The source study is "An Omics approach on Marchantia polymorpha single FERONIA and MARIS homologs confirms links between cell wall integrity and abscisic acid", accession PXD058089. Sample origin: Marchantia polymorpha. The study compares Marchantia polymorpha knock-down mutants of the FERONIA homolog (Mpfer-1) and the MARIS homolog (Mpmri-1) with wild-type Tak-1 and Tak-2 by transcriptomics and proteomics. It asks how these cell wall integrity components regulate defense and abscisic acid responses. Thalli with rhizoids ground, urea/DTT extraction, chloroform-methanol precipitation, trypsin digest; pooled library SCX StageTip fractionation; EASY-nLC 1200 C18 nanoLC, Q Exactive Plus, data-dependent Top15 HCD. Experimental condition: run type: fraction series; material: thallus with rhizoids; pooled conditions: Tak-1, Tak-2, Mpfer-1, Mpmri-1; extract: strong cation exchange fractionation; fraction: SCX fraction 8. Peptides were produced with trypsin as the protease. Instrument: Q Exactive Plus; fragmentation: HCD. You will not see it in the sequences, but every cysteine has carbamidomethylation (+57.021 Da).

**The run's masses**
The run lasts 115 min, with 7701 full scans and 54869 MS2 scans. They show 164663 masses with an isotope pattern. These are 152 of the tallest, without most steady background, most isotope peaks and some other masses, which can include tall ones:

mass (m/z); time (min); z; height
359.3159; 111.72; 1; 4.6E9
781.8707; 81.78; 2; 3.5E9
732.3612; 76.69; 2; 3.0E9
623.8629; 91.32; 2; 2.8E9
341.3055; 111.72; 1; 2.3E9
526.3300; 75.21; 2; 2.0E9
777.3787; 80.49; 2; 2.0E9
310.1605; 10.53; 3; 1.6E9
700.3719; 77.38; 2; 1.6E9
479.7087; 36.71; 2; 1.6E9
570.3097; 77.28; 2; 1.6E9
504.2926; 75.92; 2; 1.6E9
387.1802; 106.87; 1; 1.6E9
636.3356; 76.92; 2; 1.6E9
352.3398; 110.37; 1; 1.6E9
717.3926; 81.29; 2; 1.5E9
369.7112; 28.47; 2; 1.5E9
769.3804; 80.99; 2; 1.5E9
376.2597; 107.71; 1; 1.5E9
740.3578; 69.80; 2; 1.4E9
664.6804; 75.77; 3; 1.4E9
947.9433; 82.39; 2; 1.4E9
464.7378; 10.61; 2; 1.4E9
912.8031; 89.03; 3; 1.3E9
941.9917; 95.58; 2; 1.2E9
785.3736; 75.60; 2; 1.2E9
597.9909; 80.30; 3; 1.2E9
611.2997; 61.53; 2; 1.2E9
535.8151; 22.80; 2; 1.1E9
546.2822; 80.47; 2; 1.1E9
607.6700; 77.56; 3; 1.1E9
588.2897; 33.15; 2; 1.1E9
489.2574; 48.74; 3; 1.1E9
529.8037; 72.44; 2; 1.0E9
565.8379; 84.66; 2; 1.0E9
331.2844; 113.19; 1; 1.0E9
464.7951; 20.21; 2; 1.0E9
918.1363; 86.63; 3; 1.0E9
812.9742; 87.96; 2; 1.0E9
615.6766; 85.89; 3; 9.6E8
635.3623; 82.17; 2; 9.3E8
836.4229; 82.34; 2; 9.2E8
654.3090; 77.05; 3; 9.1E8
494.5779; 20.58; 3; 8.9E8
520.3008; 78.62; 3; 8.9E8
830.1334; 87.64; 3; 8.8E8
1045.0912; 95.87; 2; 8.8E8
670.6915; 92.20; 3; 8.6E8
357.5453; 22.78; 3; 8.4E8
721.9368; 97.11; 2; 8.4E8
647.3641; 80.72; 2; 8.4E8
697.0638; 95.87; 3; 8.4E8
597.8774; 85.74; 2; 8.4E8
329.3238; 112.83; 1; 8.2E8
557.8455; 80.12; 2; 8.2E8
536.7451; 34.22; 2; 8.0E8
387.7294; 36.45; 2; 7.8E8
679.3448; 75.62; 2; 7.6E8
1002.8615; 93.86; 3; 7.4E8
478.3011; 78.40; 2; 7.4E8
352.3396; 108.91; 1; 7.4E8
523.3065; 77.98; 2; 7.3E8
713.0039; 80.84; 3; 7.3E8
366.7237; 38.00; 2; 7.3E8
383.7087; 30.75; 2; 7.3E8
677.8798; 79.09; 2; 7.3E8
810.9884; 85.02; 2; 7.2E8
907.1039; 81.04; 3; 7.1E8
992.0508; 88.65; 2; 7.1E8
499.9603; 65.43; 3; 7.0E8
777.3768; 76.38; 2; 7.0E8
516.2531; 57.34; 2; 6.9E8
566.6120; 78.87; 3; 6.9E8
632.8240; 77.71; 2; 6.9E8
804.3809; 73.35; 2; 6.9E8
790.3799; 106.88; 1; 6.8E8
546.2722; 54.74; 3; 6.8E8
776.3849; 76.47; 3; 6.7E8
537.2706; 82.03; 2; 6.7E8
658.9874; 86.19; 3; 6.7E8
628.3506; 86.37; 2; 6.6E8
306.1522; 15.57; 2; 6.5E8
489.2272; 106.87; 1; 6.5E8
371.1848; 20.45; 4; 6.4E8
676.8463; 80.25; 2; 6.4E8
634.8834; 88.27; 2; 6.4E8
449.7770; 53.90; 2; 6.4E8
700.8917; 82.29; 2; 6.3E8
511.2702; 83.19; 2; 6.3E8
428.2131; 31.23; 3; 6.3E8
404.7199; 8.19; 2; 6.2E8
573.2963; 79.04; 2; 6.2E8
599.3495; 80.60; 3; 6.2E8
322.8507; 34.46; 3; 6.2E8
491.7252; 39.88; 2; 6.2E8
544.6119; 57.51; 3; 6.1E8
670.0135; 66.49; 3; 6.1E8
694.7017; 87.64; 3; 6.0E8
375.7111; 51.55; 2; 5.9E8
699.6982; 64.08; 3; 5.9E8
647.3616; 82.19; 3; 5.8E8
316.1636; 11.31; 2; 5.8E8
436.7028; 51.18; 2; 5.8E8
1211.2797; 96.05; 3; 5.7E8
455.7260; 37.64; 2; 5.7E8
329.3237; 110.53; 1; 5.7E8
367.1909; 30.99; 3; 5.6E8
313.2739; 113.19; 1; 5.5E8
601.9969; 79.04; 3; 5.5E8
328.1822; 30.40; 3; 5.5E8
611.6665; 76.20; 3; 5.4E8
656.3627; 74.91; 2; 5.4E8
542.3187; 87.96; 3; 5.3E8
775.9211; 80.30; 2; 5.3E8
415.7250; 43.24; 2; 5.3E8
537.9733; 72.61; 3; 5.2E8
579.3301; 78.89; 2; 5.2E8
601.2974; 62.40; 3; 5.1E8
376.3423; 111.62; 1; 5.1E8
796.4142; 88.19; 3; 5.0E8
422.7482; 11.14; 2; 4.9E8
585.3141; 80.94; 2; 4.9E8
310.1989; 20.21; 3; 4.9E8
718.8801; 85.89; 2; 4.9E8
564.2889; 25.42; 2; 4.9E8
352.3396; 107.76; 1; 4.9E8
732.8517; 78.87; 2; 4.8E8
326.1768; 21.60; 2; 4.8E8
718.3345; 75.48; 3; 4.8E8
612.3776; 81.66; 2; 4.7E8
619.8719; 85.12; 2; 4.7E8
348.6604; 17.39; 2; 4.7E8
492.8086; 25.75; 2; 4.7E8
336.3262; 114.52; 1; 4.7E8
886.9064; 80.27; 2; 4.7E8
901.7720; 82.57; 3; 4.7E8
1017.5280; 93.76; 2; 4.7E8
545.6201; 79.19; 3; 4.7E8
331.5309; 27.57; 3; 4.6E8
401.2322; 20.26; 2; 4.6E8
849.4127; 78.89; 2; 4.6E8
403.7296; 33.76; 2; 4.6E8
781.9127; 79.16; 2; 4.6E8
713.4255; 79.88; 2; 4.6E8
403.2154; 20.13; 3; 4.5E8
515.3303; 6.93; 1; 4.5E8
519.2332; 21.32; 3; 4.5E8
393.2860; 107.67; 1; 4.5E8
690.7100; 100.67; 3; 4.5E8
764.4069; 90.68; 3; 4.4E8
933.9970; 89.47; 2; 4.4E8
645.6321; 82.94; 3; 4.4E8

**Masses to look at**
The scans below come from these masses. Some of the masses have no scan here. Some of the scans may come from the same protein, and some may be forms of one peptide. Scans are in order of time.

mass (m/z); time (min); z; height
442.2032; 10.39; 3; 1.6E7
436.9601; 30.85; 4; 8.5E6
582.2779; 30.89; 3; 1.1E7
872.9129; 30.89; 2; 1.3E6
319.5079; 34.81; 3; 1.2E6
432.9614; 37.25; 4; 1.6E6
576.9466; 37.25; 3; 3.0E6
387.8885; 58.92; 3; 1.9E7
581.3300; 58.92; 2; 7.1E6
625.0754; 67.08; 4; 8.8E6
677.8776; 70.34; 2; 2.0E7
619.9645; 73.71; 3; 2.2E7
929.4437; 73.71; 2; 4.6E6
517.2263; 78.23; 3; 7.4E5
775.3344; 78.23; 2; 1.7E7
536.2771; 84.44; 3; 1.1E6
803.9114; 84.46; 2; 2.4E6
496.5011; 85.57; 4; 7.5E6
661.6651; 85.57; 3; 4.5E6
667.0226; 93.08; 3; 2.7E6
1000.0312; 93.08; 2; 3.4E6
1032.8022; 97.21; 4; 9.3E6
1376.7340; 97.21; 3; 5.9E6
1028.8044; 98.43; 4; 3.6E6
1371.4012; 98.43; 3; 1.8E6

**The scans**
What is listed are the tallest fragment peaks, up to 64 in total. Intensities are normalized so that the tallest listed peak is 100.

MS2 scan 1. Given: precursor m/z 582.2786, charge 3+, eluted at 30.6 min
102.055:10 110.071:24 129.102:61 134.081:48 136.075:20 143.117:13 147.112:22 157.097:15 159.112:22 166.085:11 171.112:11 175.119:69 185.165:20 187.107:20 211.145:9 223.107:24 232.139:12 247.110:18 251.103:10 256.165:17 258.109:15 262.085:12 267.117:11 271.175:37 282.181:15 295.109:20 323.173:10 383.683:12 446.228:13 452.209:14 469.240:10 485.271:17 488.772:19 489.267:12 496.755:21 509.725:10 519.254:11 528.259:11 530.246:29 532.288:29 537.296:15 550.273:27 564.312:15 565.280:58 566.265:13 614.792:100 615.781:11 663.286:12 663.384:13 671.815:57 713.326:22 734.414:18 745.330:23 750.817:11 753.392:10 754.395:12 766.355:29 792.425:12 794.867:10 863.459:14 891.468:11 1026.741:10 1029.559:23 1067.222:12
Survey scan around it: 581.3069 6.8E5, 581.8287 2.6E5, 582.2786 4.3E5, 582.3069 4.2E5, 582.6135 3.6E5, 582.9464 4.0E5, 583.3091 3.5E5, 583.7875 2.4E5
Putative peptide: GVVM[+15.9949]NPIDHPHGGGEGR
Conf.: 0.99
Also possible: -
Peak identities: 102.055 = imm(E), 110.071 = imm(H), 129.102 = a2, 157.097 = b2, 175.119 = y1, 232.139 = y2, 256.165 = b3, 383.683 = y8²⁺, 452.209 = y9²⁺, 509.725 = y10²⁺, 530.246 = b10-NH3²⁺, 566.265 = y11²⁺, 614.792 = y12²⁺, 663.384 = b7-CH4SO, 671.815 = y13²⁺, 745.330 = y14²⁺, 766.355 = y8, 794.867 = y15²⁺

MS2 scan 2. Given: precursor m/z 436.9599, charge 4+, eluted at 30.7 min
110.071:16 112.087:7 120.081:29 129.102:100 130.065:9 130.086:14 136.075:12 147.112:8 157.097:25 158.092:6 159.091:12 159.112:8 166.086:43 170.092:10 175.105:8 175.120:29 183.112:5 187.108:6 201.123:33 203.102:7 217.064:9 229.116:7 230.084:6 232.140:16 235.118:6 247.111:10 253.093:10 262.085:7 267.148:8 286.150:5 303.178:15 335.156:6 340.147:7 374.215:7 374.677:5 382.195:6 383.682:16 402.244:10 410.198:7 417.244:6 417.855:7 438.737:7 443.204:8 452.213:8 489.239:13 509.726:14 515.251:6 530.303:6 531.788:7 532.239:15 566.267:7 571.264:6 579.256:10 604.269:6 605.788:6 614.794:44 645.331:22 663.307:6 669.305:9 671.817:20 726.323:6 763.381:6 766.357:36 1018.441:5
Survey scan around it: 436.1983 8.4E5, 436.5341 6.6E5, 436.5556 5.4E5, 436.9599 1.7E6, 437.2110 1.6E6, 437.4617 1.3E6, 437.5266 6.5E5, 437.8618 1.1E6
The same neutral mass as scan 1, in a different charge state and at about the same time. Shared peaks include that scan's y2, y8, y8²⁺, y9²⁺, y10²⁺, y11²⁺, y12²⁺ and y13²⁺.
Putative peptide: GVVM[+15.9949]NPIDHPHGGGEGR
Conf.: 0.99
Also possible: -
Peak identities: 110.071 = imm(H), 112.087 = imm(R-NH3), 129.102 = a2, 157.097 = b2, 158.092 = y1-NH3, 175.120 = y1, 201.123 = internal-ID-CO, 229.116 = internal-ID, 232.140 = y2, 235.118 = internal-HP, 247.111 = internal-VM[+15.9949], 253.093 = internal-DH, 262.085 = internal-M[+15.9949]N, 335.156 = y7²⁺, 374.677 = y8-H2O²⁺, 383.682 = y8²⁺, 410.198 = y12³⁺, 452.213 = y9²⁺, 509.726 = y10²⁺, 566.267 = y11²⁺, 605.788 = y12-H2O²⁺, 614.794 = y12²⁺, 663.307 = y13-NH3²⁺, 669.305 = y7, 671.817 = y13²⁺, 766.357 = y8, 1018.441 = y10

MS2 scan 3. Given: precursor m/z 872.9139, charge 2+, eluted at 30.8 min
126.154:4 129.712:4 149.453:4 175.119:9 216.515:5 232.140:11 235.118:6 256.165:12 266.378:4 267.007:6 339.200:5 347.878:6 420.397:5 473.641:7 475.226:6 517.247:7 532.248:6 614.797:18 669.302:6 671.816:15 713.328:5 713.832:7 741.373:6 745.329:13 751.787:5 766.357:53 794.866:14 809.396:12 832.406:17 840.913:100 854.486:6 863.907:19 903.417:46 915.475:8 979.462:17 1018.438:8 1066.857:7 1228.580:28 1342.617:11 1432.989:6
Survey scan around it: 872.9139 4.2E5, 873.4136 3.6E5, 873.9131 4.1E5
Same neutral mass as scan 1, in a different charge state and at about the same time. Shared peaks include scan 1's b3, y1, y2, y8, y12²⁺, y13²⁺, y14²⁺ and y15²⁺.
Putative peptide: GVVM[+15.9949]NPIDHPHGGGEGR
Conf.: 0.99
Also possible: -
Peak identities: 175.119 = y1, 232.140 = y2, 235.118 = internal-HP, 256.165 = b3, 339.200 = b4-CH4SO, 475.226 = y5, 517.247 = b5, 532.248 = y6, 614.797 = y12²⁺, 669.302 = y7, 671.816 = y13²⁺, 713.328 = y14-CH4SO²⁺, 713.832 = y14-CH4SO²⁺ M+1, 745.329 = y14²⁺, 766.357 = y8, 794.866 = y15²⁺, 840.913 = p-CH4SO²⁺, 863.907 = p-H2O²⁺, 903.417 = y9, 979.462 = b9, 1018.438 = y10, 1228.580 = y12, 1342.617 = y13

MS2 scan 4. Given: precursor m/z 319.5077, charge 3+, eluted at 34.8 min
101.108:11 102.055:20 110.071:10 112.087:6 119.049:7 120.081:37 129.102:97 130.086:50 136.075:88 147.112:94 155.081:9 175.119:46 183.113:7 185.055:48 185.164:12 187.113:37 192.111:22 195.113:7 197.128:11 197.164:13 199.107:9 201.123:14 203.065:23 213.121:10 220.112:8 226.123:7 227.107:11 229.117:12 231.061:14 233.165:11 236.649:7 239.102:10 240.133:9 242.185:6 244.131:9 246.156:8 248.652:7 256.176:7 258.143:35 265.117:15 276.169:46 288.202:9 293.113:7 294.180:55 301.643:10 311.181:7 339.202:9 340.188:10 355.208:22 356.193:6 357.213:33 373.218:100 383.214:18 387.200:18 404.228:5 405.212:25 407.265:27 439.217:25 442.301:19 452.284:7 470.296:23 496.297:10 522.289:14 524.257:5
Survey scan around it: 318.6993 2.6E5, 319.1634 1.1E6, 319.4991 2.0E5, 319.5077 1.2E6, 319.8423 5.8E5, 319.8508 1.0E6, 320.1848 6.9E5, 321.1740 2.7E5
Putative peptide: KFEIYEK
Conf.: 0.70
Also possible: -
Peak identities: 101.108 = a1, 102.055 = imm(E), 120.081 = imm(F), 129.102 = y1-H2O, 130.086 = y1-NH3, 136.075 = imm(Y), 147.112 = y1, 220.112 = y3²⁺, 258.143 = y2-H2O, 276.169 = b2, 387.200 = b3-H2O, 405.212 = b3, 439.217 = y3

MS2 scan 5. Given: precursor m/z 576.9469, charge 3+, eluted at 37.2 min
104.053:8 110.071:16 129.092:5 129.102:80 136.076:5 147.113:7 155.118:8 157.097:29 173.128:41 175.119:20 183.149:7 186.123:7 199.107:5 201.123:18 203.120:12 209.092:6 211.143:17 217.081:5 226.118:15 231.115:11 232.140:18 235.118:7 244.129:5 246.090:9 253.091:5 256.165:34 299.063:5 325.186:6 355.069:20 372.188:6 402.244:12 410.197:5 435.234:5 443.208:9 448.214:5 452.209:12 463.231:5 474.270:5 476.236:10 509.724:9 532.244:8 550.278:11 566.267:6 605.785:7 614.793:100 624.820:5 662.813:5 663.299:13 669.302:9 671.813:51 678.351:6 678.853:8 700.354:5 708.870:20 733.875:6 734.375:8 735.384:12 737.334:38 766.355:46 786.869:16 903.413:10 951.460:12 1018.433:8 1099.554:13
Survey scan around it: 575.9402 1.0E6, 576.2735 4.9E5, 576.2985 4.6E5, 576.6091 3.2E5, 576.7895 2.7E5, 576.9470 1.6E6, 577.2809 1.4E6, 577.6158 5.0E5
Relative to scan 2, the neutral mass is about 15.99 Da lighter. Recurring here: that scan's y7, y8, y9²⁺, y10, y10²⁺, y11²⁺, y12²⁺ and y13²⁺.
Putative peptide: GVVMNPIDHPHGGGEGR
Conf.: 0.99
Also possible: -
Peak identities: 104.053 = imm(M), 110.071 = imm(H), 129.102 = a2, 157.097 = b2, 175.119 = y1, 183.149 = internal-PI-CO, 203.120 = internal-VM-CO, 211.143 = internal-PI, 231.115 = internal-VM, 232.140 = y2, 235.118 = internal-HP, 246.090 = internal-MN, 253.091 = internal-DH, 256.165 = b3, 325.186 = internal-NPI, 443.208 = y9-H2O²⁺, 452.209 = y9²⁺, 463.231 = internal-PIDH, 509.724 = y10²⁺, 532.244 = y6, 566.267 = y11²⁺, 605.785 = y12-H2O²⁺, 614.793 = y12²⁺, 662.813 = y13-H2O²⁺, 663.299 = y13-NH3²⁺, 669.302 = y7, 671.813 = y13²⁺, 737.334 = y14²⁺, 766.355 = y8, 786.869 = y15²⁺, 903.413 = y9, 1018.433 = y10

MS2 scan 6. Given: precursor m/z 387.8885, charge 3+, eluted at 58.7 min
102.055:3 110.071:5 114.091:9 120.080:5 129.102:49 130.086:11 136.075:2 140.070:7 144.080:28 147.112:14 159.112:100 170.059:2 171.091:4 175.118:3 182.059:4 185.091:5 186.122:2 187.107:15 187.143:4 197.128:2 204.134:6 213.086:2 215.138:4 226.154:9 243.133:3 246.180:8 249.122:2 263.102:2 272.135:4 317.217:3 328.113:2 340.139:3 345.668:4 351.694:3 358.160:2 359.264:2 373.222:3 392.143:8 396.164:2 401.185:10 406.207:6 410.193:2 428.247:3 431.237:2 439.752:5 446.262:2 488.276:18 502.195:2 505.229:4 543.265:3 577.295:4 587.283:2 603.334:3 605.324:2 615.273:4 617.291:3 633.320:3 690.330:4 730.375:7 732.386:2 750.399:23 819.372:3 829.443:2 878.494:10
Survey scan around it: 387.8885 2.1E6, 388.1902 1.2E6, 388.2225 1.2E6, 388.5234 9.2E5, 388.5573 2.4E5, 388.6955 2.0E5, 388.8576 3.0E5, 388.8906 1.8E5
Putative peptide: SVPKFDEIVK
Conf.: 0.99
Also possible: -
Peak identities: 102.055 = imm(E), 120.080 = imm(F), 129.102 = y1-H2O, 130.086 = y1-NH3, 147.112 = y1, 159.112 = a2, 187.107 = b2, 197.128 = internal-VP, 215.138 = internal-EI-CO, 226.154 = internal-PK, 243.133 = internal-EI, 246.180 = y2, 263.102 = internal-FD, 358.160 = internal-DEI, 359.264 = y3, 373.222 = internal-PKF, 392.143 = internal-FDE, 431.237 = y7-NH3²⁺, 439.752 = y7²⁺, 488.276 = y8²⁺, 505.229 = internal-FDEI, 603.334 = y5, 617.291 = internal-PKFDE, 730.375 = internal-PKFDEI, 732.386 = y6-H2O, 750.399 = y6, 878.494 = y7

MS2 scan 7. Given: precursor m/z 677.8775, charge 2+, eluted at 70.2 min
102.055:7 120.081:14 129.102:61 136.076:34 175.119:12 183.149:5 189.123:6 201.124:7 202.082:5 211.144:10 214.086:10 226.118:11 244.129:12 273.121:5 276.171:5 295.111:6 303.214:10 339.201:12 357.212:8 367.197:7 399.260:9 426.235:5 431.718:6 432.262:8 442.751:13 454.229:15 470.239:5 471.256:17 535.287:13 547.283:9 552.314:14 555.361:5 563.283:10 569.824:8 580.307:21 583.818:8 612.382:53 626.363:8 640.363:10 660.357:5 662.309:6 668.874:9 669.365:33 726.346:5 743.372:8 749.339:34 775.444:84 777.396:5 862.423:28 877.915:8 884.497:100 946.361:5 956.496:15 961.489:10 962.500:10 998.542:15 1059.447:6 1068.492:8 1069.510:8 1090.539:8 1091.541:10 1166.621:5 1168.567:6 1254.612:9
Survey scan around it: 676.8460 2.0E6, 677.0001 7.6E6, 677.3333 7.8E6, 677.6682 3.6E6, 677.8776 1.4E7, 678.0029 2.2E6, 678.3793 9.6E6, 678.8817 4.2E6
Putative peptide: none found
A peptide near this m/z would explain some peaks: FKDISNAYEVLSDDEKR, 3+, precursor 677.00. Ions: 175.119 = y1, 276.171 = b2, 303.214 = y2, 547.283 = y4, 662.309 = y5, 749.339 = y6, 862.423 = y7, 961.489 = y8, 1090.539 = y9

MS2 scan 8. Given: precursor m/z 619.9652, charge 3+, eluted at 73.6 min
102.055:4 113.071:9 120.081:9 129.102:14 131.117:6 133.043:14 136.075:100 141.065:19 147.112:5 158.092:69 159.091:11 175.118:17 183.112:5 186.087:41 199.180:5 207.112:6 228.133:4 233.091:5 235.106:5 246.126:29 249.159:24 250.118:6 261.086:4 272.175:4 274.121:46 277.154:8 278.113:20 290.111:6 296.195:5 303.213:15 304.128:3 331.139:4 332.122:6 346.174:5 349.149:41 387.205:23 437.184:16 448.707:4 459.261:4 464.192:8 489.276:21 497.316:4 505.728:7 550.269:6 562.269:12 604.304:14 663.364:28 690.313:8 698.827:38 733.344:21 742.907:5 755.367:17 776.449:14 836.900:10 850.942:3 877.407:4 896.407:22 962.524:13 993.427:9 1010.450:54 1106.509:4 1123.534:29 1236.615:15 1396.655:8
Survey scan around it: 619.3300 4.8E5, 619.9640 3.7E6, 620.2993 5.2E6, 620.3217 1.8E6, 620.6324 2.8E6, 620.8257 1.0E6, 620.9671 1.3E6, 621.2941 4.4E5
Putative peptide: NAYICLINYEDGEKR
Conf.: 0.99
Also possible: -
Peak identities: 102.055 = imm(E), 133.043 = imm(C(cam)), 136.075 = imm(Y), 158.092 = a2, 175.118 = y1, 186.087 = b2, 207.112 = internal-AY-CO, 228.133 = internal-IN, 235.106 = internal-AY, 246.126 = internal-IC-CO, 249.159 = internal-YI-CO, 250.118 = internal-NY-CO, 274.121 = internal-IC, 277.154 = internal-YI, 278.113 = internal-NY, 303.213 = y2, 331.139 = b3-H2O, 332.122 = b3-NH3, 349.149 = b3, 387.205 = internal-ICL, 437.184 = internal-YIC, 448.707 = y7²⁺, 489.276 = y4, 505.728 = y8²⁺, 550.269 = internal-YICL, 562.269 = y9²⁺, 604.304 = y5, 690.313 = y11-NH3²⁺, 698.827 = y11²⁺, 733.344 = y6, 755.367 = y12²⁺, 836.900 = y13²⁺, 896.407 = y7, 993.427 = y8-NH3, 1010.450 = y8, 1106.509 = y9-NH3, 1123.534 = y9, 1236.615 = y10, 1396.655 = y11

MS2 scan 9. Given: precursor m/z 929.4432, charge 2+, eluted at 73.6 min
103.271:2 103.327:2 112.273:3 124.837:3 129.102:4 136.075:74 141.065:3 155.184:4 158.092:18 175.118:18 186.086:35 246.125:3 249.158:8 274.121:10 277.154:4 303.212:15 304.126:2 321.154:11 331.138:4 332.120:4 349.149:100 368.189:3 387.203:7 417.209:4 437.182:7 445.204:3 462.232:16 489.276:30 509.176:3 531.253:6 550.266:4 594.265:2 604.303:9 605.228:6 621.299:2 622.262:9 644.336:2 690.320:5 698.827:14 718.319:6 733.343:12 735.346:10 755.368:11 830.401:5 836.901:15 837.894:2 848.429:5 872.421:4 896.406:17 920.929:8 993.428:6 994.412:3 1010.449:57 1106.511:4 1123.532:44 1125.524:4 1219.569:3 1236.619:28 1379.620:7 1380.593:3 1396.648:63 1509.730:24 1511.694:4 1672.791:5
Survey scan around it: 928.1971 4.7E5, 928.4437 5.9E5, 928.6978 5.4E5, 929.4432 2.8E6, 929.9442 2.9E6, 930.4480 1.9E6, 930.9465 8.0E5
The same neutral mass as scan 8, in a different charge state and at about the same time. Shared peaks include that scan's y7, y8, y9, y10, y11, y11²⁺, y12²⁺ and y13²⁺.
Putative peptide: NAYICLINYEDGEKR
Conf.: 0.99
Also possible: -
Peak identities: 136.075 = imm(Y), 158.092 = a2, 175.118 = y1, 186.086 = b2, 246.125 = internal-IC-CO, 249.158 = internal-YI-CO, 274.121 = internal-IC, 277.154 = internal-YI, 303.212 = y2, 321.154 = a3, 331.138 = b3-H2O, 332.120 = b3-NH3, 349.149 = b3, 387.203 = internal-ICL, 437.182 = internal-YIC, 445.204 = b4-NH3, 462.232 = b4, 489.276 = y4, 550.266 = internal-YICL, 594.265 = a5, 604.303 = y5, 622.262 = b5, 690.320 = y11-NH3²⁺, 698.827 = y11²⁺, 718.319 = b6-NH3, 733.343 = y6, 735.346 = b6, 755.368 = y12²⁺, 836.901 = y13²⁺, 848.429 = b7, 872.421 = y14²⁺, 896.406 = y7, 920.929 = p-NH3²⁺, 993.428 = y8-NH3, 1010.449 = y8, 1106.511 = y9-NH3, 1123.532 = y9, 1236.619 = y10, 1379.620 = y11-NH3, 1396.648 = y11, 1509.730 = y12, 1672.791 = y13

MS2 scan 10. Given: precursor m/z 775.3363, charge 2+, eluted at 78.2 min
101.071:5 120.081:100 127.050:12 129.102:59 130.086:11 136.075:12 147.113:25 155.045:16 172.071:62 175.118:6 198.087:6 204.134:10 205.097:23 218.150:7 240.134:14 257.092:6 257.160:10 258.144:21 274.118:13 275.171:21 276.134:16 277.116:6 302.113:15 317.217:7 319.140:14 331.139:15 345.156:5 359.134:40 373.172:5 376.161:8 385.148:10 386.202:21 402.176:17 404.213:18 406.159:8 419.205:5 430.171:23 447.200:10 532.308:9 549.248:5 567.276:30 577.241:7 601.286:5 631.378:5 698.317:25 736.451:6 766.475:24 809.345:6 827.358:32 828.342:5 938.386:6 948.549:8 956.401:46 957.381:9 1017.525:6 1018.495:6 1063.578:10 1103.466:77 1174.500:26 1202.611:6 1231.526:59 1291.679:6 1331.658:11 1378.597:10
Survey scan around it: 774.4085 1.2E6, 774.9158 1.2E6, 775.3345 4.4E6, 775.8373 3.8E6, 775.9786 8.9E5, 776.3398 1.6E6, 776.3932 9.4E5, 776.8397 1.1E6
Putative peptide: GNFGAFEEMYEQK
Conf.: 0.99
Also possible: -
Peak identities: 101.071 = imm(Q), 120.081 = imm(F), 129.102 = y1-H2O, 130.086 = y1-NH3, 136.075 = imm(Y), 147.113 = y1, 155.045 = b2-NH3, 172.071 = b2, 205.097 = internal-FG, 257.160 = y2-H2O, 258.144 = y2-NH3, 275.171 = y2, 276.134 = internal-FGA, 277.116 = internal-FE, 302.113 = b3-NH3, 319.140 = b3, 359.134 = b4-NH3, 376.161 = b4, 386.202 = y3-H2O, 404.213 = y3, 406.159 = internal-FEE, 419.205 = a5, 430.171 = b5-NH3, 447.200 = b5, 567.276 = y4, 577.241 = b6-NH3, 698.317 = y5, 809.345 = y6-H2O, 827.358 = y6, 938.386 = y7-H2O, 956.401 = y7, 1103.466 = y8, 1174.500 = y9, 1231.526 = y10, 1378.597 = y11

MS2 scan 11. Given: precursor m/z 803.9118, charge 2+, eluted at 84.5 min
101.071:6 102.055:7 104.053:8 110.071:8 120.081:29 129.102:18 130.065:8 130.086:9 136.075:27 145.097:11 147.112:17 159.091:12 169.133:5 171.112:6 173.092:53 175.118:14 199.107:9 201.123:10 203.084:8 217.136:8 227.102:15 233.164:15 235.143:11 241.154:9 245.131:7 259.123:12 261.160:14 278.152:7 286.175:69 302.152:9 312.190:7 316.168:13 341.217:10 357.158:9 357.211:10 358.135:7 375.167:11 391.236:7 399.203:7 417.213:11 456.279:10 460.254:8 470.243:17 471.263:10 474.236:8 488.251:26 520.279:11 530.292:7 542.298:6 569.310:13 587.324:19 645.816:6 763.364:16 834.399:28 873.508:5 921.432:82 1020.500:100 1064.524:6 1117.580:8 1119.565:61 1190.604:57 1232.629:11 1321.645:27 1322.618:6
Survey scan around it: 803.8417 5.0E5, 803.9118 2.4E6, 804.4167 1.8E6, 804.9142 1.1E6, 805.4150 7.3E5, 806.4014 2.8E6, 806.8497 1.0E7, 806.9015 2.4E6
Putative peptide: TALMAVVSANEELMK
Conf.: 0.99
Also possible: -
Peak identities: 102.055 = imm(E), 104.053 = imm(M), 129.102 = y1-H2O, 130.086 = y1-NH3, 145.097 = a2, 147.112 = y1, 171.112 = internal-AV, 173.092 = b2, 203.084 = internal-MA, 217.136 = internal-LM-CO, 245.131 = internal-LM, 278.152 = y2, 286.175 = b3, 302.152 = internal-MAV, 316.168 = internal-ALM, 357.211 = internal-AVVS, 391.236 = y3, 399.203 = b4-H2O, 417.213 = b4, 460.254 = a5, 470.243 = b5-H2O, 488.251 = b5, 520.279 = y4, 569.310 = b6-H2O, 587.324 = b6, 763.364 = y6, 834.399 = y7, 921.432 = y8, 1020.500 = y9, 1119.565 = y10, 1190.604 = y11, 1321.645 = y12

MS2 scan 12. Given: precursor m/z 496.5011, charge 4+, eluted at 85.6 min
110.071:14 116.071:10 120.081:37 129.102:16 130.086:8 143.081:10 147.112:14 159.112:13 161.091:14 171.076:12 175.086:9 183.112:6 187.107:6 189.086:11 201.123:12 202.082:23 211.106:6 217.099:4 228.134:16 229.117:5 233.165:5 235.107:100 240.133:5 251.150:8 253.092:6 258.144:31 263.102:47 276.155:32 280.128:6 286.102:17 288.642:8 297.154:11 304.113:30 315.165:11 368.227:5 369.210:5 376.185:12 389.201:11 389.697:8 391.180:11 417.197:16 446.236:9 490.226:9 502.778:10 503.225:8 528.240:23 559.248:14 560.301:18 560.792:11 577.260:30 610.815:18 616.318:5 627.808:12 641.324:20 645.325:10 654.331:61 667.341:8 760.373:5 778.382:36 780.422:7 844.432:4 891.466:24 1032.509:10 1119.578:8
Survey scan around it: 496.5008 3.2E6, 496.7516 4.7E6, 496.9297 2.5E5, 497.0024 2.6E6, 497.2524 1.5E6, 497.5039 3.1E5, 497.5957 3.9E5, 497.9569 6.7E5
Putative peptide: DFLNSVSTDIIHLHDEK
Conf.: 0.99
Also possible: -
Peak identities: 110.071 = imm(H), 120.081 = imm(F), 129.102 = y1-H2O, 130.086 = y1-NH3, 147.112 = y1, 159.112 = internal-SV-CO, 161.091 = internal-ST-CO, 171.076 = internal-ST-H2O, 187.107 = internal-SV, 189.086 = internal-ST, 201.123 = internal-DI-CO, 202.082 = internal-NS, 228.134 = internal-LN, 229.117 = internal-DI, 235.107 = a2, 251.150 = internal-IH, 253.092 = internal-HD, 258.144 = y2-H2O, 263.102 = b2, 276.155 = y2, 286.102 = internal-STD-H2O, 297.154 = internal-LNS-H2O, 304.113 = internal-STD, 315.165 = internal-LNS, 376.185 = b3, 389.697 = y6²⁺, 391.180 = y3, 417.197 = internal-STDI, 446.236 = y7²⁺, 490.226 = b4, 502.778 = y8²⁺, 528.240 = y4, 559.248 = b5-H2O, 577.260 = b5, 610.815 = y10²⁺, 641.324 = y5, 645.325 = y11-H2O²⁺, 654.331 = y11²⁺, 760.373 = y6-H2O, 778.382 = y6, 891.466 = y7, 1119.578 = y9

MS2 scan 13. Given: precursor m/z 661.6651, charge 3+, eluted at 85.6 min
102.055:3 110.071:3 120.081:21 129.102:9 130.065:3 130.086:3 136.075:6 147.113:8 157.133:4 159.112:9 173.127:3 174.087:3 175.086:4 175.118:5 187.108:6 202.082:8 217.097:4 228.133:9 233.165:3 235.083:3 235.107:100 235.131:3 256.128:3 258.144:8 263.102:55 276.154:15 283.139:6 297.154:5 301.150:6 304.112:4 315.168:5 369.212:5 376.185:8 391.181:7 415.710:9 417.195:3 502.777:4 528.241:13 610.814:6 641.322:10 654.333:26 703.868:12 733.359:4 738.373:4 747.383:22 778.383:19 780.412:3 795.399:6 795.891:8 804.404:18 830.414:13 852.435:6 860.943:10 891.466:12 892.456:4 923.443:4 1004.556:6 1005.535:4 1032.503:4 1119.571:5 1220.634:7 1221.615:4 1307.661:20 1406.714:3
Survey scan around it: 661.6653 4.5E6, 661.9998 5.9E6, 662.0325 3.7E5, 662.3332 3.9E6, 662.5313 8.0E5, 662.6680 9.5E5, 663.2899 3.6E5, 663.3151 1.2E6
Same neutral mass as scan 12, in a different charge state and at about the same time. Recurring here: scan 12's y4, y5, y6, y7, y8²⁺, y9, y10²⁺ and y11²⁺.
Putative peptide: DFLNSVSTDIIHLHDEK
Conf.: 0.99
Also possible: -
Peak identities: 102.055 = imm(E), 110.071 = imm(H), 120.081 = imm(F), 129.102 = y1-H2O, 130.086 = y1-NH3, 147.113 = y1, 159.112 = internal-SV-CO, 174.087 = internal-NS-CO, 187.108 = internal-SV, 202.082 = internal-NS, 228.133 = internal-LN, 235.107 = a2, 258.144 = y2-H2O, 263.102 = b2, 276.154 = y2, 283.139 = internal-NSV-H2O, 297.154 = internal-LNS-H2O, 301.150 = internal-NSV, 304.112 = internal-STD, 315.168 = internal-LNS, 376.185 = b3, 391.181 = y3, 417.195 = internal-STDI, 502.777 = y8²⁺, 528.241 = y4, 610.814 = y10²⁺, 641.322 = y5, 654.333 = y11²⁺, 703.868 = y12²⁺, 738.373 = y13-H2O²⁺, 747.383 = y13²⁺, 778.383 = y6, 795.399 = y14-H2O²⁺, 795.891 = y14-NH3²⁺, 804.404 = y14²⁺, 852.435 = y15-NH3²⁺, 860.943 = y15²⁺, 891.466 = y7, 1004.556 = y8, 1119.571 = y9, 1220.634 = y10, 1307.661 = y11, 1406.714 = y12

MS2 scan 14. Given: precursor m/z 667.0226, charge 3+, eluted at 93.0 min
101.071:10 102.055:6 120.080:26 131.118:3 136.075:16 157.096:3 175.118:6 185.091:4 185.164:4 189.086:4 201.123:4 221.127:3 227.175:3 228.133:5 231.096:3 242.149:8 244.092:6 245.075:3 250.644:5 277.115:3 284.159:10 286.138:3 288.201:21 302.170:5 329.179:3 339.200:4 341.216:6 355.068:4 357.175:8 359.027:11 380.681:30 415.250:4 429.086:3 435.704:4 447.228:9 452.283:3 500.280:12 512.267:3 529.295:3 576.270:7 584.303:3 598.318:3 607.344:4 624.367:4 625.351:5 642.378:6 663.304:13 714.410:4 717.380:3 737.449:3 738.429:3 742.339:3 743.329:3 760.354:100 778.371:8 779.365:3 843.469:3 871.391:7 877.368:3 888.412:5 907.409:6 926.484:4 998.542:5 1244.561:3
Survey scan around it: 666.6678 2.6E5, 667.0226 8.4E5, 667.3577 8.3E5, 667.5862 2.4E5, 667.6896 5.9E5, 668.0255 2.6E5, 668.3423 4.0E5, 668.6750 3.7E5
Putative peptide: STLLNLLAGDLQPSEGQSR
Conf.: 0.99
Also possible: -
Peak identities: 101.071 = imm(Q), 102.055 = imm(E), 157.096 = internal-PS-CO, 175.118 = y1, 185.091 = internal-PS, 189.086 = b2, 227.175 = internal-LL, 228.133 = internal-LN, 242.149 = internal-LQ, 244.092 = internal-AGD, 284.159 = b3-H2O, 286.138 = internal-GDL, 302.170 = b3, 339.200 = internal-LQP, 341.216 = internal-LLN, 357.175 = internal-DLQ, 380.681 = y7²⁺, 415.250 = b4, 435.704 = y8-H2O²⁺, 447.228 = y4, 512.267 = b5-NH3, 529.295 = b5, 576.270 = y5, 624.367 = b6-H2O, 625.351 = b6-NH3, 642.378 = b6, 663.304 = y6, 737.449 = b7-H2O, 738.429 = b7-NH3, 742.339 = y7-H2O, 743.329 = y7-NH3, 760.354 = y7, 871.391 = y8-NH3, 888.412 = y8, 998.542 = b10
Further peaks fit a co-eluting peptide: YPLQLVETFEDYPDIR, 3+, precursor 666.67. Ions: 288.201 = y2, 500.280 = y4, 714.410 = b6, 778.371 = y6, 907.409 = y7

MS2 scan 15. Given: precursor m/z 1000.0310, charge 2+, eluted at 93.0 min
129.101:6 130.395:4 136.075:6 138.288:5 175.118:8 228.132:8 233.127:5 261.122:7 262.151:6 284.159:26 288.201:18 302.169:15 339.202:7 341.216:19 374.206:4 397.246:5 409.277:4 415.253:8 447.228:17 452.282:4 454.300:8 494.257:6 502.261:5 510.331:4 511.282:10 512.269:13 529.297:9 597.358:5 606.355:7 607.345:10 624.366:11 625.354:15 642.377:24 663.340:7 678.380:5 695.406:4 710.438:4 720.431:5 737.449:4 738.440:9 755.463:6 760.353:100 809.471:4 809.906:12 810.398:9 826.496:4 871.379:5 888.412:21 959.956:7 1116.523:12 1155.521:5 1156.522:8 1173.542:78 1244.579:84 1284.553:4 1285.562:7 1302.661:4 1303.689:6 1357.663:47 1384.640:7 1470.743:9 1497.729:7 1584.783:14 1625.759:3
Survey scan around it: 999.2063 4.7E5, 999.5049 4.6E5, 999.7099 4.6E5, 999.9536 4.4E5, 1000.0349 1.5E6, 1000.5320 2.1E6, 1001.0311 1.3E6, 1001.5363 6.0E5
Same neutral mass as scan 14, at another charge and at about the same time. Recurring here: that scan's b3, b4, b5, b6, y1, y4, y7 and y8.
Putative peptide: STLLNLLAGDLQPSEGQSR
Conf.: 0.99
Also possible: -
Peak identities: 175.118 = y1, 228.132 = internal-LN, 262.151 = y2, 284.159 = b3-H2O, 302.169 = b3, 339.202 = internal-LQP, 341.216 = internal-LLN, 397.246 = b4-H2O, 415.253 = b4, 447.228 = y4, 454.300 = internal-LLNL, 511.282 = b5-H2O, 512.269 = b5-NH3, 529.297 = b5, 624.366 = b6-H2O, 625.354 = b6-NH3, 642.377 = b6, 737.449 = b7-H2O, 738.440 = b7-NH3, 755.463 = b7, 760.353 = y7, 809.471 = b8-NH3, 826.496 = b8, 871.379 = y8-NH3, 888.412 = y8, 1116.523 = y10, 1156.522 = y11-NH3, 1173.542 = y11, 1244.579 = y12, 1357.663 = y13, 1470.743 = y14, 1584.783 = y15
Further peaks fit a co-eluting peptide: YPLQLVETFEDYPDIR, 2+, precursor 999.50. Ions: 261.122 = b2, 288.201 = y2, 374.206 = b3, 502.261 = b4, 663.340 = y5, 1155.521 = y9

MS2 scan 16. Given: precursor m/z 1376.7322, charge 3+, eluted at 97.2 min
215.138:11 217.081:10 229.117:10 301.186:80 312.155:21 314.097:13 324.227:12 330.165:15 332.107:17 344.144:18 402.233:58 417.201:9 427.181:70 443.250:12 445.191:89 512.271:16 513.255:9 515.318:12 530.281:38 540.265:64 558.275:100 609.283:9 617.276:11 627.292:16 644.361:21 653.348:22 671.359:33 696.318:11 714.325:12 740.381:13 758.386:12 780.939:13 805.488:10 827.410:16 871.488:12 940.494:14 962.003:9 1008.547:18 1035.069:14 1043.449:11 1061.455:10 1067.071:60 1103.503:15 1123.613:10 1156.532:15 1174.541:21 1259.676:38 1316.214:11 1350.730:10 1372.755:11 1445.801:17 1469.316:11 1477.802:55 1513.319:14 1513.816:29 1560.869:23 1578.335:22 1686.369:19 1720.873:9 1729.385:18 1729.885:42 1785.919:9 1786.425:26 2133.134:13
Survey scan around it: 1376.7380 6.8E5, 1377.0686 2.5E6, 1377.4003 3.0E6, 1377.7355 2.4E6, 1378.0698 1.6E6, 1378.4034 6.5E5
Putative peptide: LDDTIISSEEAPILIGNTLPLTNM[+15.9949]PLGTAIHNIEITPGK
Conf.: 0.99
Also possible: -
Peak identities: 215.138 = internal-TI, 217.081 = internal-DT, 229.117 = b2, 301.186 = y3, 312.155 = internal-DTI-H2O, 314.097 = internal-DDT-H2O, 324.227 = internal-PIL, 330.165 = internal-DTI, 332.107 = internal-DDT, 344.144 = b3, 402.233 = y4, 427.181 = b4-H2O, 443.250 = internal-DTII, 445.191 = b4, 515.318 = y5, 530.281 = a5, 540.265 = b5-H2O, 558.275 = b5, 644.361 = y6, 653.348 = b6-H2O, 671.359 = b6, 740.381 = b7-H2O, 758.386 = b7, 780.939 = y15²⁺, 827.410 = b8-H2O, 871.488 = y8, 962.003 = y18²⁺, 1008.547 = y9, 1035.069 = y20-CH4SO²⁺, 1067.071 = y20²⁺, 1103.503 = b10, 1123.613 = y21²⁺, 1156.532 = b11-H2O, 1174.541 = b11, 1259.676 = y24²⁺, 1316.214 = y25²⁺, 1350.730 = y13, 1372.755 = y26²⁺, 1445.801 = y14-H2O, 1469.316 = y28-NH3²⁺, 1477.802 = y28²⁺, 1513.319 = y29²⁺, 1513.816 = y29²⁺ M+1, 1560.869 = y15, 1686.369 = b32²⁺, 2133.134 = y20

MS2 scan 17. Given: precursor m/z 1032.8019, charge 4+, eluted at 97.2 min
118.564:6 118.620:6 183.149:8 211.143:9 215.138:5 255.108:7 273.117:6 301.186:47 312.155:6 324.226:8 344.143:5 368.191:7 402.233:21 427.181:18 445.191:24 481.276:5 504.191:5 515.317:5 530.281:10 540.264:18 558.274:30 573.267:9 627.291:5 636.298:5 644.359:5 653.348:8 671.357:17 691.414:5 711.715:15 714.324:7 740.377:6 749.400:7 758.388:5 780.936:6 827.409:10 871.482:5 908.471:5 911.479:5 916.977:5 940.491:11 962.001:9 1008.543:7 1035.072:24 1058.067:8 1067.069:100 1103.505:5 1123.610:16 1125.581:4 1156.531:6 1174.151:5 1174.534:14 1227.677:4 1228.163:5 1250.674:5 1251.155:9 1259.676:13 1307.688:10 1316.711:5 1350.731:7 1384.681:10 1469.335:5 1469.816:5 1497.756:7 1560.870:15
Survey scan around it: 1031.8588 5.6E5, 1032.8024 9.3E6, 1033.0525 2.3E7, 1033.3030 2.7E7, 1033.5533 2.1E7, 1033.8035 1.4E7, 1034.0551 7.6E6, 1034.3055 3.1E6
Same neutral mass as scan 16, in a different charge state and at about the same time. Recurring here: scan 16's y9, y13, y15, y15²⁺, y18²⁺, y20²⁺, y21²⁺ and y24²⁺.
Putative peptide: LDDTIISSEEAPILIGNTLPLTNM[+15.9949]PLGTAIHNIEITPGK
Conf.: 0.99
Also possible: -
Peak identities: 183.149 = internal-PI-CO, 211.143 = internal-PI, 215.138 = internal-TI, 255.108 = internal-GNT-H2O, 273.117 = internal-GNT, 301.186 = y3, 324.226 = internal-PIL, 344.143 = b3, 402.233 = y4, 427.181 = b4-H2O, 445.191 = b4, 515.317 = y5, 530.281 = a5, 540.264 = b5-H2O, 558.274 = b5, 573.267 = internal-PLTNM[+15.9949], 644.359 = y6, 653.348 = b6-H2O, 671.357 = b6, 711.715 = y20³⁺, 740.377 = b7-H2O, 758.388 = b7, 780.936 = y15²⁺, 827.409 = b8-H2O, 871.482 = y8, 911.479 = y17²⁺, 962.001 = y18²⁺, 1008.543 = y9, 1035.072 = y20-CH4SO²⁺, 1058.067 = y20-H2O²⁺, 1067.069 = y20²⁺, 1103.505 = b10, 1123.610 = y21²⁺, 1156.531 = b11-H2O, 1174.534 = b11, 1251.155 = y24-NH3²⁺, 1259.676 = y24²⁺, 1307.688 = y25-NH3²⁺, 1350.731 = y13, 1384.681 = b13, 1497.756 = b14, 1560.870 = y15

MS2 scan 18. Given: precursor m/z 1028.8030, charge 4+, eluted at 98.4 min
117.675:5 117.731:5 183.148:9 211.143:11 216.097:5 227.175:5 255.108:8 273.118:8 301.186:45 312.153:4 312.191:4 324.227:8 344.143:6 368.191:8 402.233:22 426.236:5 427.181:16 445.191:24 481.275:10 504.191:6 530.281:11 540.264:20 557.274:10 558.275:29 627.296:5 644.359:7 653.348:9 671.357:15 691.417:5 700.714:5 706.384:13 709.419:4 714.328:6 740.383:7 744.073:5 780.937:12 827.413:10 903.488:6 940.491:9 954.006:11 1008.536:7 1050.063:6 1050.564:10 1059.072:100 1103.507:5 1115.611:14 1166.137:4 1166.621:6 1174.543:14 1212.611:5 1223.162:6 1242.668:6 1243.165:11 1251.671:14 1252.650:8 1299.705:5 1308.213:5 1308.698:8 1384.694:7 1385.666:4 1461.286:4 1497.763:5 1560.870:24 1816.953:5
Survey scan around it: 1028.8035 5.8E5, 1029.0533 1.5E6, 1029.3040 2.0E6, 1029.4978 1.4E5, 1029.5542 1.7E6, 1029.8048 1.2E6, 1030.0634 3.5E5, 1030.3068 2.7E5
Compared with scan 16, the neutral mass is about 15.99 Da lighter. Recurring here: scan 16's b10, b11, y3, y4, y6, y9, y15 and y15²⁺. Shifted by that mass, divided by the ion's charge: scan 16's y18²⁺ to 954.006, y20²⁺ to 1059.072, y21²⁺ to 1115.611, y24²⁺ to 1251.671, y25²⁺ to 1308.213.
Putative peptide: LDDTIISSEEAPILIGNTLPLTNMPLGTAIHNIEITPGK
Conf.: 0.99
Also possible: -
Peak identities: 183.148 = internal-PI-CO, 211.143 = internal-PI, 216.097 = internal-NT, 227.175 = internal-II, 255.108 = internal-GNT-H2O, 273.118 = internal-GNT, 301.186 = y3, 312.191 = internal-TLP, 324.227 = internal-PIL, 344.143 = b3, 402.233 = y4, 426.236 = internal-NTLP, 427.181 = b4-H2O, 445.191 = b4, 530.281 = a5, 540.264 = b5-H2O, 557.274 = internal-PLTNM, 558.275 = b5, 644.359 = y6, 653.348 = b6-H2O, 671.357 = b6, 706.384 = y20³⁺, 740.383 = b7-H2O, 744.073 = y21³⁺, 780.937 = y15²⁺, 827.413 = b8-H2O, 954.006 = y18²⁺, 1008.536 = y9, 1050.063 = y20-H2O²⁺, 1050.564 = y20-NH3²⁺, 1059.072 = y20²⁺, 1103.507 = b10, 1115.611 = y21²⁺, 1166.137 = y22²⁺, 1174.543 = b11, 1223.162 = y23²⁺, 1242.668 = y24-H2O²⁺, 1243.165 = y24-NH3²⁺, 1251.671 = y24²⁺, 1299.705 = y25-NH3²⁺, 1308.213 = y25²⁺, 1497.763 = b14, 1560.870 = y15

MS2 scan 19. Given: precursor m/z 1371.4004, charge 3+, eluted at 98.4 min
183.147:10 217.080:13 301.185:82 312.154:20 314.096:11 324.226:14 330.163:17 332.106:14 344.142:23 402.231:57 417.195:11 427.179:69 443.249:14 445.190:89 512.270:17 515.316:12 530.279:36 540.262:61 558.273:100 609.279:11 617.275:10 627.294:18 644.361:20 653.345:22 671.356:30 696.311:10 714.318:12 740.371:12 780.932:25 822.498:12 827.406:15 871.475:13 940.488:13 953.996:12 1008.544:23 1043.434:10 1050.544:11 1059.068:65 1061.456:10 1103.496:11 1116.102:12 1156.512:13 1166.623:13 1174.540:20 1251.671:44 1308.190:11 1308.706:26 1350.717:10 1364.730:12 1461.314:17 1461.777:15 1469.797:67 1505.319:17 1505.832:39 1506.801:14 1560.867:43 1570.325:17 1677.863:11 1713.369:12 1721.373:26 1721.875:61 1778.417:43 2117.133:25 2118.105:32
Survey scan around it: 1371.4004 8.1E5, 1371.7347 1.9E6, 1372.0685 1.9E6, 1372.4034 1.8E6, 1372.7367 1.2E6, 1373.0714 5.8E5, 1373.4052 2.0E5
The same neutral mass as scan 18, in a different charge state and at about the same time. Shared peaks include that scan's y6, y9, y15, y15²⁺, y18²⁺, y20²⁺, y24²⁺ and y25²⁺.
Putative peptide: LDDTIISSEEAPILIGNTLPLTNMPLGTAIHNIEITPGK
Conf.: 0.99
Also possible: -
Peak identities: 217.080 = internal-DT, 301.185 = y3, 312.154 = internal-DTI-H2O, 314.096 = internal-DDT-H2O, 324.226 = internal-PIL, 330.163 = internal-DTI, 332.106 = internal-DDT, 344.142 = b3, 402.231 = y4, 417.195 = a4, 427.179 = b4-H2O, 443.249 = internal-DTII, 445.190 = b4, 515.316 = y5, 530.279 = a5, 540.262 = b5-H2O, 558.273 = b5, 644.361 = y6, 653.345 = b6-H2O, 671.356 = b6, 740.371 = b7-H2O, 780.932 = y15²⁺, 827.406 = b8-H2O, 871.475 = y8, 953.996 = y18²⁺, 1008.544 = y9, 1050.544 = y20-NH3²⁺, 1059.068 = y20²⁺, 1103.496 = b10, 1156.512 = b11-H2O, 1174.540 = b11, 1251.671 = y24²⁺, 1308.190 = y25²⁺, 1350.717 = y13, 1364.730 = y26²⁺, 1461.314 = y28-NH3²⁺, 1469.797 = y28²⁺, 1505.319 = y29²⁺, 1505.832 = y29²⁺ M+1, 1560.867 = y15, 1677.863 = y32²⁺, 1721.373 = y33²⁺, 1721.875 = y33²⁺ M+1, 2117.133 = y20

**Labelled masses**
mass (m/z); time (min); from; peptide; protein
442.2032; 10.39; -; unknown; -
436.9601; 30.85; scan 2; GVVM[+15.9949]NPIDHPHGGGEGR; rpl2
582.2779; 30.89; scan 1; GVVM[+15.9949]NPIDHPHGGGEGR; rpl2
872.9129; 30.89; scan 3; GVVM[+15.9949]NPIDHPHGGGEGR; rpl2
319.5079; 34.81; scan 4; KFEIYEK (uncertain); ABC transporter domain-containing protein (A0A176VU79), if the peptide is right
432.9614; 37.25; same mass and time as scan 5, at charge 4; GVVMNPIDHPHGGGEGR; rpl2
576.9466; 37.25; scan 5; GVVMNPIDHPHGGGEGR; rpl2
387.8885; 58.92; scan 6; SVPKFDEIVK; rpl2
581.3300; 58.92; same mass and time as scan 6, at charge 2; SVPKFDEIVK; rpl2
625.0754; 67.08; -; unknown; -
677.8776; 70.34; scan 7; unknown; -
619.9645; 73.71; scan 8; NAYICLINYEDGEKR; rpl2
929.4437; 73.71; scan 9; NAYICLINYEDGEKR; rpl2
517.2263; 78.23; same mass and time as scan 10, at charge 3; GNFGAFEEMYEQK; ABC transporter domain-containing protein (A0A176VU79)
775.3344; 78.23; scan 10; GNFGAFEEMYEQK; ABC transporter domain-containing protein (A0A176VU79)
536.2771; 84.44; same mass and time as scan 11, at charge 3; TALMAVVSANEELMK; ABC transporter domain-containing protein (A0A176VU79)
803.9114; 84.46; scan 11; TALMAVVSANEELMK; ABC transporter domain-containing protein (A0A176VU79)
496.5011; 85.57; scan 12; DFLNSVSTDIIHLHDEK; ABC transporter domain-containing protein (A0A176VU79)
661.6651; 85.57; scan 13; DFLNSVSTDIIHLHDEK; ABC transporter domain-containing protein (A0A176VU79)
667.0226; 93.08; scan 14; STLLNLLAGDLQPSEGQSR; ABC transporter domain-containing protein (A0A176VU79)
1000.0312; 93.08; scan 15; STLLNLLAGDLQPSEGQSR; ABC transporter domain-containing protein (A0A176VU79)
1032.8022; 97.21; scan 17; LDDTIISSEEAPILIGNTLPLTNM[+15.9949]PLGTAIHNIEITPGK; rpl2
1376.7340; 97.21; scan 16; LDDTIISSEEAPILIGNTLPLTNM[+15.9949]PLGTAIHNIEITPGK; rpl2
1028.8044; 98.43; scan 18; LDDTIISSEEAPILIGNTLPLTNMPLGTAIHNIEITPGK; rpl2
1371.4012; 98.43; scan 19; LDDTIISSEEAPILIGNTLPLTNMPLGTAIHNIEITPGK; rpl2

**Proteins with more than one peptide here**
- Scans 1, 2, 3, 5, 6, 8, 9, 16, 17, 18 and 19: 4 peptides of Large ribosomal subunit protein uL2c (rpl2, A0A2Z6DT90). These scans cover residues 17-26, 88-102, 112-150 and 222-238 of its 277 residues.
- Scans 10, 11, 12, 13, 14 and 15: 4 peptides of ABC transporter domain-containing protein (AXG93_4343s1270, A0A176VU79). These scans cover residues 243-257, 384-400, 406-418 and 544-562 of its 725 residues. Scan 4 may belong here too.